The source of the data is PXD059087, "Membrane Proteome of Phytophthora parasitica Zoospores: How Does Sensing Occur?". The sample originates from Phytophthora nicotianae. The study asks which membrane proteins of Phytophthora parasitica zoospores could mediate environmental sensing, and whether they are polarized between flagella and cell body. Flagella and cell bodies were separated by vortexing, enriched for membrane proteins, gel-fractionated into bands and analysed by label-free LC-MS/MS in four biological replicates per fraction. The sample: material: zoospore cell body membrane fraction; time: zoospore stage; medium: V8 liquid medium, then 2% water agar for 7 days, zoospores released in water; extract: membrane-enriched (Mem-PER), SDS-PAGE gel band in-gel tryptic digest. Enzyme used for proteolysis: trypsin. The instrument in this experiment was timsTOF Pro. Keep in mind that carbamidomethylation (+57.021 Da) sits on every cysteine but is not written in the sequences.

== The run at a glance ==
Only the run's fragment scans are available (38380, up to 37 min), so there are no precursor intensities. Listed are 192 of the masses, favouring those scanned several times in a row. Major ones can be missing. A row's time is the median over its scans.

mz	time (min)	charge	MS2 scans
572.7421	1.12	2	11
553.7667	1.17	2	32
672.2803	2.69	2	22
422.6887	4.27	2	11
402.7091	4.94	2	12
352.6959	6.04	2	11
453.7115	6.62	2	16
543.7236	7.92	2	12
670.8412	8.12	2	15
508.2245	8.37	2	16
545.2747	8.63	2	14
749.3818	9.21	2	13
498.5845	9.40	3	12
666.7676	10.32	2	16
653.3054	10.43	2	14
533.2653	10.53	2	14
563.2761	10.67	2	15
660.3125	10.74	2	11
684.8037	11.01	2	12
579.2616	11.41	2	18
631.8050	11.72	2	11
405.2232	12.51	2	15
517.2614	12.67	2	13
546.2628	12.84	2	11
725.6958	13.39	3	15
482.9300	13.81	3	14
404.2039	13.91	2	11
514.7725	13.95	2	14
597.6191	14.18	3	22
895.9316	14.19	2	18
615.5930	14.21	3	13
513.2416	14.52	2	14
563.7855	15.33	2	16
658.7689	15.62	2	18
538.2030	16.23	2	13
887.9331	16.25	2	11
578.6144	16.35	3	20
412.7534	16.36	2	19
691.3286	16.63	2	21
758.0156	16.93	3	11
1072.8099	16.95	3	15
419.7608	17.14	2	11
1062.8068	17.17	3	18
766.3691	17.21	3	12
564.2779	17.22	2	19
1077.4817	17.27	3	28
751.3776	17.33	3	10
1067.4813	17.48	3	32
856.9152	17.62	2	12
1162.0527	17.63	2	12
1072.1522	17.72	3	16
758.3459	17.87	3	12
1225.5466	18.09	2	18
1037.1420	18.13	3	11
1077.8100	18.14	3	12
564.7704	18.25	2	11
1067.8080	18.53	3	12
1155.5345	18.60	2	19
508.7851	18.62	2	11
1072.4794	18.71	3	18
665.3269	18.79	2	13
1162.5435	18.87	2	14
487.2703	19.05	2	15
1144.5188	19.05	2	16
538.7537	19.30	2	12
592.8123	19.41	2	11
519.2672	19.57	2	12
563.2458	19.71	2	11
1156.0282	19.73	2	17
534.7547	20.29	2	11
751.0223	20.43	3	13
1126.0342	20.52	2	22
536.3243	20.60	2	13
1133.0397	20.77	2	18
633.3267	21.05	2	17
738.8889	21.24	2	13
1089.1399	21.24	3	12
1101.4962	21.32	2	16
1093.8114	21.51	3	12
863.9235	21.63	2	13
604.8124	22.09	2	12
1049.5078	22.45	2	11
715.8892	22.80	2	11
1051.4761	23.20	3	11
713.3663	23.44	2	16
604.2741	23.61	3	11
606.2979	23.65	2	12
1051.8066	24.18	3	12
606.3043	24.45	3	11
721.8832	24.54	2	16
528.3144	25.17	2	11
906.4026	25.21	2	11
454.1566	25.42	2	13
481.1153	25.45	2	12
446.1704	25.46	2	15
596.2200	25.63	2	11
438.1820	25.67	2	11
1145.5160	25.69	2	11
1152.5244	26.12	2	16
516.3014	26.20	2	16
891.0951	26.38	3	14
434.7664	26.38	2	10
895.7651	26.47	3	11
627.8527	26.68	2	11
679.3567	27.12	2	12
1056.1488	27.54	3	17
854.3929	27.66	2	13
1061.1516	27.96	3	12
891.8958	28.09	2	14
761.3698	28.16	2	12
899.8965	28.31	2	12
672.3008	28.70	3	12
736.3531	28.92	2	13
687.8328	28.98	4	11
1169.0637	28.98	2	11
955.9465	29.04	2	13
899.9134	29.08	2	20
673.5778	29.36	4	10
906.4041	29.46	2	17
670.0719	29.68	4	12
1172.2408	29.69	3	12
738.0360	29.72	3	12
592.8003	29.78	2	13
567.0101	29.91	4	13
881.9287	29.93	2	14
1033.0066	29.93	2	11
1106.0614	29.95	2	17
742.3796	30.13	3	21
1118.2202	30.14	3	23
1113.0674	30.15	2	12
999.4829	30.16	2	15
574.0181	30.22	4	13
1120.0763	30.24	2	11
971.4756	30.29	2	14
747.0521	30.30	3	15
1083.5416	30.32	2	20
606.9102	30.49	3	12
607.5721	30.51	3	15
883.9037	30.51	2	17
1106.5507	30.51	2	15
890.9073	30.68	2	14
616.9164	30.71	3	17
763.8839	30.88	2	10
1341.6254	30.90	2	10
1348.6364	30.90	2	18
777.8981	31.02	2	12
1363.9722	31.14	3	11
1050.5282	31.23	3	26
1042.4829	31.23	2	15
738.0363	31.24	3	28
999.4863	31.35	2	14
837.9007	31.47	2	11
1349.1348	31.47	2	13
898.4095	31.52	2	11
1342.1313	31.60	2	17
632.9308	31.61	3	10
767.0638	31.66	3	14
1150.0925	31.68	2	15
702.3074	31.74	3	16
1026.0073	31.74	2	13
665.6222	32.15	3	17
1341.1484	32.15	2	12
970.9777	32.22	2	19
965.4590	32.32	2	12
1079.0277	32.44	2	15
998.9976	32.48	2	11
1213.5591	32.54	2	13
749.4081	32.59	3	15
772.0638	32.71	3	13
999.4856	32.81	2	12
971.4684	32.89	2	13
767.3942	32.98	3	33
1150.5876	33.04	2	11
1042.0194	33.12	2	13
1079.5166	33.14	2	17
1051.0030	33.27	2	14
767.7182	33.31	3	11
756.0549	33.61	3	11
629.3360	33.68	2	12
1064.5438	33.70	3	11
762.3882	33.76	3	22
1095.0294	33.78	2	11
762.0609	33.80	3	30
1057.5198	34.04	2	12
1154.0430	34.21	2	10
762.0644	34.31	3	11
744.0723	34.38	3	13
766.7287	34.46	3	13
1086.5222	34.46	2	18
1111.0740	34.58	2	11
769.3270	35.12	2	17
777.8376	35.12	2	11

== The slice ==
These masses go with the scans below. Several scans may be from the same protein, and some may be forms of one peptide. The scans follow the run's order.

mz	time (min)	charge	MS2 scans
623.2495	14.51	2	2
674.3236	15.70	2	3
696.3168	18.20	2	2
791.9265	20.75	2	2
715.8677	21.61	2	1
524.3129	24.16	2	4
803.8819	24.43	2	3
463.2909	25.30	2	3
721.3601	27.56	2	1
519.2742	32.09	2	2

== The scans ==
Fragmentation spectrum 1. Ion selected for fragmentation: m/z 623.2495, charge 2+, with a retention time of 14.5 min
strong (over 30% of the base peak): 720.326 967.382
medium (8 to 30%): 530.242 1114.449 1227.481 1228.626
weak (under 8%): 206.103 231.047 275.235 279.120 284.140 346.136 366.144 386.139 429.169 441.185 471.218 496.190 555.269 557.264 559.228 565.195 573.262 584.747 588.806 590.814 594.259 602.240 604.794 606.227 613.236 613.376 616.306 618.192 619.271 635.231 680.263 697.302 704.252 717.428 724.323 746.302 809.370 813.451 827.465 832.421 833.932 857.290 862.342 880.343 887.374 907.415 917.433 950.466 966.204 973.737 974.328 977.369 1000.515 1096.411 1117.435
Matched peaks: 279.12 (b2) | 366.14 (b3) | 496.19 (int. FSCT) | 602.24 (y5-NH3) | 619.27 (y5) | 720.33 (y6) | 857.29 (b7) | 862.34 (y7-H2O) | 880.34 (y7) | 967.38 (y8) | 1114.45 (y9)
Leading candidate: MFSCTDDDVR
Confidence: 99%
Protein: Carbamoyl phosphate synthase arginine-specific large chain (L914_13927, W2MWI7)

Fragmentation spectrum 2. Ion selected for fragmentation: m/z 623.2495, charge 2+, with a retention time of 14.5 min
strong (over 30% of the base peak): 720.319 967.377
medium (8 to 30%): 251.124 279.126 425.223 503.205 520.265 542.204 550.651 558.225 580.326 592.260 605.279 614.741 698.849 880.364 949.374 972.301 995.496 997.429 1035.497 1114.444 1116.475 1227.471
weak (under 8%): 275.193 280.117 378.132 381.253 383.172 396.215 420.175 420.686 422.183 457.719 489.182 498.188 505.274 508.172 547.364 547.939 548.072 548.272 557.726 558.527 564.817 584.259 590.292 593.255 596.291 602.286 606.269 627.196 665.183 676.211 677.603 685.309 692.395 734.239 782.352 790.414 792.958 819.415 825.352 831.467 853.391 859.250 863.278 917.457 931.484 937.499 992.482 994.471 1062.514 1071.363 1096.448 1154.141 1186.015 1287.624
Same precursor as scan 1 and at about the same time. Recurring here: that scan's y6, y8 and y9.
Matched peaks: 251.12 (a2) | 508.17 (b4-H2O) | 557.73 (y9++) | 614.74 (precursor-NH3++) | 720.32 (y6) | 880.36 (y7) | 949.37 (y8-H2O) | 967.38 (y8) | 972.30 (b8) | 1071.36 (b9) | 1096.45 (y9-H2O) | 1114.44 (y9)
Leading candidate: MFSCTDDDVR
Confidence: 95%
Protein: Carbamoyl phosphate synthase arginine-specific large chain (L914_13927, W2MWI7)

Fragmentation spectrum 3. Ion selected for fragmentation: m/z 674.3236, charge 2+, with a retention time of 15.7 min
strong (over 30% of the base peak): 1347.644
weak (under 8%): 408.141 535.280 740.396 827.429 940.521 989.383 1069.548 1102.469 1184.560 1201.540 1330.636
Matched peaks: 408.14 (b3) | 535.28 (y9++) | 740.40 (y6) | 827.43 (y7) | 940.52 (y8) | 989.38 (b8) | 1069.55 (y9) | 1102.47 (b9) | 1201.54 (b10) | 1347.64 (precursor)
Leading candidate: YDELSHDELVK
Confidence: 99%
Protein: Carbamoyl phosphate synthase arginine-specific large chain (L914_13927, W2MWI7)

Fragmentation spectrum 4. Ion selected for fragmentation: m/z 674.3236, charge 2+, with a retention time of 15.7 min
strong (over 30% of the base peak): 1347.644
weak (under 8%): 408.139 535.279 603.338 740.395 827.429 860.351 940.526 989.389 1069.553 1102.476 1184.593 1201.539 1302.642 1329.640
Same precursor as scan 3 and at about the same time. Recurring here: scan 3's b8, b9, b10, y6, y7, y8, y9 and y9++.
Matched peaks: 408.14 (b3) | 535.28 (y9++) | 603.34 (y5) | 740.40 (y6) | 827.43 (y7) | 860.35 (b7) | 940.53 (y8) | 989.39 (b8) | 1069.55 (y9) | 1102.48 (b9) | 1184.59 (y10) | 1201.54 (b10) | 1347.64 (precursor)
Leading candidate: YDELSHDELVK
Confidence: 99%
Protein: Carbamoyl phosphate synthase arginine-specific large chain (L914_13927, W2MWI7)

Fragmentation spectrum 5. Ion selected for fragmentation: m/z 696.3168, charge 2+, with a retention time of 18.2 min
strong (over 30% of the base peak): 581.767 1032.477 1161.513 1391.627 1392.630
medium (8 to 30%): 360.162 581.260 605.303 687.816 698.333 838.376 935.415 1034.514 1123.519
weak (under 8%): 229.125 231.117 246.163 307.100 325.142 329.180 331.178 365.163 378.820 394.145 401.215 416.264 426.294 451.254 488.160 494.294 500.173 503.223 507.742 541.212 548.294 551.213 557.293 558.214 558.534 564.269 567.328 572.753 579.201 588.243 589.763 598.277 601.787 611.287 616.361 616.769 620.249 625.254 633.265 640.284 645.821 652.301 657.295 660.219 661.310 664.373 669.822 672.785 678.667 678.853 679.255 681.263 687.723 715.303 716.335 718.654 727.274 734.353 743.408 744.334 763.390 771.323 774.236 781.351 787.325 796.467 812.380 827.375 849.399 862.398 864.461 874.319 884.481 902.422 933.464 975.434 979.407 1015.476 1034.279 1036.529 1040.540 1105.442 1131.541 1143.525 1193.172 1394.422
Matched peaks: 231.12 (b2) | 360.16 (b3) | 401.22 (y3) | 507.74 (y9-H2O++) | 572.75 (y10-NH3++) | 581.26 (y10++) | 605.30 (y5) | 640.28 (b6-H2O) | 687.82 (precursor-NH3++) | 716.34 (y6-H2O) | 734.35 (y6) | 787.33 (b7) | 935.42 (y8) | 1032.48 (y9) | 1143.53 (y10-H2O) | 1161.51 (y10) | 1391.63 (precursor)
Leading candidate: MVEPSNEGFEPR
Confidence: 99%
Protein: Carbamoyl phosphate synthase arginine-specific large chain (L914_13927, W2MWI7)

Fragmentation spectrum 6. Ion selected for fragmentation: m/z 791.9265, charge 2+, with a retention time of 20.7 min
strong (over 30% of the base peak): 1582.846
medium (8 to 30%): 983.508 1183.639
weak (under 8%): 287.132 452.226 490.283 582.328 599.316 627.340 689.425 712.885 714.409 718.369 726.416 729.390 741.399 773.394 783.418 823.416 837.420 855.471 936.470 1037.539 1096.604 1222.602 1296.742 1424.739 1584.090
Matched peaks: 287.13 (b3) | 490.28 (y4) | 582.33 (b6-H2O) | 627.34 (y5) | 712.89 (y12++) | 726.42 (y6) | 729.39 (b7) | 741.40 (y13++) | 783.42 (precursor-NH3++) | 983.51 (y8) | 1096.60 (y9) | 1183.64 (y10) | 1222.60 (b11) | 1582.85 (precursor)
Leading candidate: TGQLSIEQVHEITK
Confidence: 99%
Protein: Carbamoyl phosphate synthase arginine-specific large chain (L914_13927, W2MWI7)

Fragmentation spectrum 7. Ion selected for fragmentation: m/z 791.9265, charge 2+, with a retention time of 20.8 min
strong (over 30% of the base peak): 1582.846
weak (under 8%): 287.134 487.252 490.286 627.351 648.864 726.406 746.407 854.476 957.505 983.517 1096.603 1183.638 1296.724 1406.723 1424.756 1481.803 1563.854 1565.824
The same precursor as scan 6 and at about the same time. Shared peaks include scan 6's b3, y4, y5, y6, y8, y9 and y10.
Matched peaks: 287.13 (b3) | 487.25 (b5) | 490.29 (y4) | 627.35 (y5) | 648.86 (y11++) | 726.41 (y6) | 854.48 (y7) | 983.52 (y8) | 1096.60 (y9) | 1183.64 (y10) | 1296.72 (y11) | 1481.80 (y13) | 1582.85 (precursor)
Leading candidate: TGQLSIEQVHEITK
Confidence: 99%
Protein: Carbamoyl phosphate synthase arginine-specific large chain (L914_13927, W2MWI7)

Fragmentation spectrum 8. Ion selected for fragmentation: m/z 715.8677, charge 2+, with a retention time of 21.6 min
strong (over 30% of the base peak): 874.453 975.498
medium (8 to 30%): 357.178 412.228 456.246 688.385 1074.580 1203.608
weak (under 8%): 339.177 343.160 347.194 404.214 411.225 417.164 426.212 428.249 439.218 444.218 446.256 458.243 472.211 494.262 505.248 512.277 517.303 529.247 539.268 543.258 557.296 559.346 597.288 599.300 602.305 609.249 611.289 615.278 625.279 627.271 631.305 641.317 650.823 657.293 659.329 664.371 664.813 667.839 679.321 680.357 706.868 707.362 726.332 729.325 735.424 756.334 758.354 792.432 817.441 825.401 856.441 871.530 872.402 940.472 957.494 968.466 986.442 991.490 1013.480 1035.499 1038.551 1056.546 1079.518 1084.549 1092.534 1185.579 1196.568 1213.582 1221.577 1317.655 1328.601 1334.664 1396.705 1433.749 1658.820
Matched peaks: 343.16 (int. NEV) | 347.19 (y3) | 357.18 (b3) | 417.16 (int. TGEE) | 428.25 (y4-H2O) | 439.22 (b4-NH3) | 446.26 (y4) | 456.25 (b4) | 557.30 (b5) | 559.35 (y5) | 597.29 (b6-NH3) | 602.31 (y11++) | 650.82 (y12-NH3++) | 659.33 (y12++) | 688.39 (y6) | 706.87 (precursor-H2O++) | 707.36 (precursor-NH3++) | 726.33 (b7-NH3) | 817.44 (y7) | 856.44 (y8-H2O) | 872.40 (b8) | 874.45 (y8) | 957.49 (y9-H2O) | 968.47 (b9-NH3) | 975.50 (y9) | 1056.55 (y10-H2O) | 1074.58 (y10) | 1084.55 (b10) | 1185.58 (y11-H2O) | 1196.57 (b11-NH3) | 1203.61 (y11) | 1213.58 (b11) | 1317.66 (y12)
Leading candidate: LNEVTGEEIVEAK
Confidence: 99%
Protein: Carbamoyl phosphate synthase arginine-specific large chain (L914_13927, W2MWI7)

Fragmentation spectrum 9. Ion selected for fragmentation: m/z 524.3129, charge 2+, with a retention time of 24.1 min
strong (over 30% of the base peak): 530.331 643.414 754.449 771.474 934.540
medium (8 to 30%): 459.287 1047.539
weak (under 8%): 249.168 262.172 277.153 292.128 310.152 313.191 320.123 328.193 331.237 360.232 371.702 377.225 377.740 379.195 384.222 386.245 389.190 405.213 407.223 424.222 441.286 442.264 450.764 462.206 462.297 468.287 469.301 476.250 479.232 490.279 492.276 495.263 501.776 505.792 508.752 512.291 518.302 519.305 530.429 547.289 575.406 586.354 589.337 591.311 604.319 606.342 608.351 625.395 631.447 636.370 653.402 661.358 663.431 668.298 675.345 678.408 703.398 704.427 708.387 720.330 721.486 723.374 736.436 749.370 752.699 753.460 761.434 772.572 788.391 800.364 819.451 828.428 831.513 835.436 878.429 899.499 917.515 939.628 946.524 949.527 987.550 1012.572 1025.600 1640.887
Matched peaks: 277.15 (b2) | 292.13 (int. YQ) | 331.24 (y3) | 377.23 (a3) | 384.22 (int. IAQA) | 386.25 (y7++) | 405.21 (b3) | 441.29 (y4-H2O) | 442.26 (y4-NH3) | 459.29 (y4) | 476.25 (int. YQIA) | 518.30 (b4) | 530.33 (y5) | 589.34 (b5) | 643.41 (y6) | 754.45 (y7-NH3) | 771.47 (y7) | 917.52 (y8-NH3) | 934.54 (y8)
Leading candidate: IYQIAQALK
Confidence: 99%
Protein: Carbamoyl phosphate synthase arginine-specific large chain (L914_13927, W2MWI7)

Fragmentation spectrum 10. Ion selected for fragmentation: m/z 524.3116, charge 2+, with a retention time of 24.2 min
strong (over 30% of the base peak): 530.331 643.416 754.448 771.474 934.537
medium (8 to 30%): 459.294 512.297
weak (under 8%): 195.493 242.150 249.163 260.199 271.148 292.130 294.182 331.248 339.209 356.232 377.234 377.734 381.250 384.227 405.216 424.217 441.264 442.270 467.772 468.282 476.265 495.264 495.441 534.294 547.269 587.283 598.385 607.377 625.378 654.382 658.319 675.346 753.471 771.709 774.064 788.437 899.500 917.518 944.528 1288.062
The same precursor as scan 9 and at about the same time. Recurring here: that scan's b3, y4, y5, y6, y7 and y8.
Matched peaks: 242.15 (int. QI) | 249.16 (a2) | 260.20 (y2) | 292.13 (int. YQ) | 384.23 (int. IAQA) | 405.22 (b3) | 442.27 (y4-NH3) | 459.29 (y4) | 467.77 (y8++) | 530.33 (y5) | 643.42 (y6) | 754.45 (y7-NH3) | 771.47 (y7) | 788.44 (b7) | 917.52 (y8-NH3) | 934.54 (y8)
Leading candidate: IYQIAQALK
Confidence: 99%
Protein: Carbamoyl phosphate synthase arginine-specific large chain (L914_13927, W2MWI7)

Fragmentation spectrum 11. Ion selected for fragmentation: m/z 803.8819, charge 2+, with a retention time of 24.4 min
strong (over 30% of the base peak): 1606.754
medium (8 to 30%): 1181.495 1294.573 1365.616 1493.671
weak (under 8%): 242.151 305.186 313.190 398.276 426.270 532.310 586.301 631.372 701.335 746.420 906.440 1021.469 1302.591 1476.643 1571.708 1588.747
Matched peaks: 242.15 (b2) | 305.19 (y3) | 313.19 (b3) | 398.28 (a4) | 426.27 (b4) | 532.31 (y5) | 586.30 (b5) | 631.37 (y6) | 701.34 (b6) | 906.44 (y8) | 1021.47 (y9) | 1181.50 (y10) | 1294.57 (y11) | 1302.59 (b11) | 1365.62 (y12) | 1476.64 (y13-NH3) | 1493.67 (y13) | 1606.75 (precursor)
Leading candidate: LQAICDCDVNLTGK
Confidence: 99%
Protein: Carbamoyl phosphate synthase arginine-specific large chain (L914_13927, W2MWI7)

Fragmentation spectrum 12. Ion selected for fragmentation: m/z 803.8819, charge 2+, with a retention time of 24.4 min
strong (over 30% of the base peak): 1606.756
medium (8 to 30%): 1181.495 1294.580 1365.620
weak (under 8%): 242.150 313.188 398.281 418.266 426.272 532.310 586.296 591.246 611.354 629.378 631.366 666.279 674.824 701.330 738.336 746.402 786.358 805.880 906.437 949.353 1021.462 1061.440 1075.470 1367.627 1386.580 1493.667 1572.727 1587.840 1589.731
The same precursor as scan 11 and at about the same time. Shared peaks include scan 11's b6, y5, y8, y9, y10, y11, y12 and y13.
Matched peaks: 242.15 (b2) | 313.19 (b3) | 418.27 (y4) | 426.27 (b4) | 532.31 (y5) | 586.30 (b5) | 591.25 (y10++) | 701.33 (b6) | 738.34 (y13-H2O++) | 746.40 (y7) | 906.44 (y8) | 1021.46 (y9) | 1181.50 (y10) | 1294.58 (y11) | 1365.62 (y12) | 1493.67 (y13) | 1606.76 (precursor)
Leading candidate: LQAICDCDVNLTGK
Confidence: 99%
Protein: Carbamoyl phosphate synthase arginine-specific large chain (L914_13927, W2MWI7)

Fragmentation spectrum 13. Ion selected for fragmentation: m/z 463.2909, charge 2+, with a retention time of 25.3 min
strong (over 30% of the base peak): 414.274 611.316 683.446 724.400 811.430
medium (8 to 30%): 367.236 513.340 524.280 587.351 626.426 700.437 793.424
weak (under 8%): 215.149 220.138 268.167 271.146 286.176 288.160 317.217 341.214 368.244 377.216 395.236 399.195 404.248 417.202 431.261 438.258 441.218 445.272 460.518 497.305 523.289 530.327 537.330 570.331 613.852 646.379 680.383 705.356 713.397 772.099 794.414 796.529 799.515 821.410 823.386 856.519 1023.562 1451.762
Matched peaks: 268.17 (int. VPA) | 317.22 (y3) | 367.24 (int. GIVP) | 414.27 (y4) | 513.34 (y5) | 626.43 (y6) | 683.45 (y7) | 796.53 (y8)
Leading candidate: ELGIVPAVK
Confidence: 99%
Protein: Carbamoyl phosphate synthase arginine-specific large chain (L914_13927, W2MWI7)
Another precursor seems to contribute: AGVLGVNLGK/2 at m/z 464.28, with 431.26 (y4) | 497.31 (b6) | 530.33 (y5) | 587.35 (y6) | 700.44 (y7)

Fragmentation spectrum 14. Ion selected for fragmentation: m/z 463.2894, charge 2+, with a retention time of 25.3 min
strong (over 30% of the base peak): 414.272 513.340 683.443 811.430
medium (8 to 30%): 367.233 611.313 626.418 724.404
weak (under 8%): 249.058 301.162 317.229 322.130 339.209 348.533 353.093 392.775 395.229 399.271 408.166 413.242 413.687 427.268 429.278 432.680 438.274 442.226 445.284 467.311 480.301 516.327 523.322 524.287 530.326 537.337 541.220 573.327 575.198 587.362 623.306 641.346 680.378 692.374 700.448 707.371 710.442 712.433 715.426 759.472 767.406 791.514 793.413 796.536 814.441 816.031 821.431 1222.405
The same precursor as scan 13 and at about the same time. Shared peaks include scan 13's y4, y5, y6, y7 and y8.
Matched peaks: 367.23 (int. GIVP) | 395.23 (b4-H2O) | 413.24 (b4) | 414.27 (y4) | 513.34 (y5) | 626.42 (y6) | 683.44 (y7) | 796.54 (y8)
Leading candidate: ELGIVPAVK
Confidence: 99%
Protein: Carbamoyl phosphate synthase arginine-specific large chain (L914_13927, W2MWI7)

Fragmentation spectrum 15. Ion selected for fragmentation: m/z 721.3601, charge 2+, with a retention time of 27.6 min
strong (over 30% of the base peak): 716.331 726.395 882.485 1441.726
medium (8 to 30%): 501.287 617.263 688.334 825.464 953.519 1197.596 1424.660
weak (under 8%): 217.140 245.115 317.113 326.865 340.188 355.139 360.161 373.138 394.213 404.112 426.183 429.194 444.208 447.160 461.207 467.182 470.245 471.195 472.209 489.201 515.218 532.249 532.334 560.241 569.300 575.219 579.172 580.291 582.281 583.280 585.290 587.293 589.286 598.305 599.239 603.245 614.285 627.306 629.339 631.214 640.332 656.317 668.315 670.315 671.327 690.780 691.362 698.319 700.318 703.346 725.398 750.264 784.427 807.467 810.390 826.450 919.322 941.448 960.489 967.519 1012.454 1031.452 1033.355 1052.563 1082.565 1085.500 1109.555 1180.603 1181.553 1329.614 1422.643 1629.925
Matched peaks: 217.14 (a2) | 360.16 (b3) | 373.14 (int. DEAG) | 394.21 (int. PQPA) | 461.21 (a4) | 471.20 (b4-H2O) | 489.20 (b4) | 501.29 (y4) | 532.25 (a5) | 560.24 (b5) | 580.29 (int. PQPAW) | 617.26 (b6) | 629.34 (y5) | 688.33 (a7) | 698.32 (b7-H2O) | 716.33 (b7) | 726.40 (y6) | 825.46 (y7) | 882.49 (y8) | 941.45 (b9) | 953.52 (y9) | 1082.57 (y10) | 1197.60 (y11) | 1441.73 (precursor)
Leading candidate: LMDEAGVPQPAWK
Confidence: 99%
Protein: Carbamoyl phosphate synthase arginine-specific large chain (L914_13927, W2MWI7)

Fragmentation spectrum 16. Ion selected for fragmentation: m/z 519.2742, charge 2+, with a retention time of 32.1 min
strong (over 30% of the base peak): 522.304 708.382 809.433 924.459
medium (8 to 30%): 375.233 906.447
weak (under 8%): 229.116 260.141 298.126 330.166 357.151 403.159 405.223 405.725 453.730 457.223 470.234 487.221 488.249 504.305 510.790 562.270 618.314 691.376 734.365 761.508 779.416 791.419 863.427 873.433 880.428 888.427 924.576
Matched peaks: 229.12 (b2) | 330.17 (b3) | 375.23 (y3) | 403.16 (int. DTW) | 405.22 (y6++) | 453.73 (y7-H2O++) | 522.30 (y4) | 708.38 (y5) | 791.42 (y6-H2O) | 809.43 (y6) | 863.43 (b7) | 906.45 (y7-H2O) | 924.46 (y7)
Leading candidate: IDTWFLSR
Confidence: 99%
Protein: Carbamoyl phosphate synthase arginine-specific large chain (L914_13927, W2MWI7)

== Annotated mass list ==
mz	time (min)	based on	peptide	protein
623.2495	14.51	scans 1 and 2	MFSCTDDDVR	Carbamoyl phosphate synthase arginine-specific large chain (W2MWI7)
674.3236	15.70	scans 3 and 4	YDELSHDELVK	Carbamoyl phosphate synthase arginine-specific large chain (W2MWI7)
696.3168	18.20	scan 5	MVEPSNEGFEPR	Carbamoyl phosphate synthase arginine-specific large chain (W2MWI7)
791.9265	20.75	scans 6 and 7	TGQLSIEQVHEITK	Carbamoyl phosphate synthase arginine-specific large chain (W2MWI7)
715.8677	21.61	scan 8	LNEVTGEEIVEAK	Carbamoyl phosphate synthase arginine-specific large chain (W2MWI7)
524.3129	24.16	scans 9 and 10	IYQIAQALK	Carbamoyl phosphate synthase arginine-specific large chain (W2MWI7)
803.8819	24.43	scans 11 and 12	LQAICDCDVNLTGK	Carbamoyl phosphate synthase arginine-specific large chain (W2MWI7)
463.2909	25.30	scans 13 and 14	ELGIVPAVK	Carbamoyl phosphate synthase arginine-specific large chain (W2MWI7)
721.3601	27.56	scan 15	LMDEAGVPQPAWK	Carbamoyl phosphate synthase arginine-specific large chain (W2MWI7)
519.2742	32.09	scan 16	IDTWFLSR	Carbamoyl phosphate synthase arginine-specific large chain (W2MWI7)

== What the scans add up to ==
- Scans 1, 2, 3, 4, 5, 6, 7, 8, 9, 10, 11, 12, 13, 14, 15 and 16: 10 peptides of Carbamoyl phosphate synthase arginine-specific large chain (L914_13927, W2MWI7). These scans cover residues 817-839, 849-893, 895-907, 919-928, 933-941 and 1096-1108 of its 1511 residues.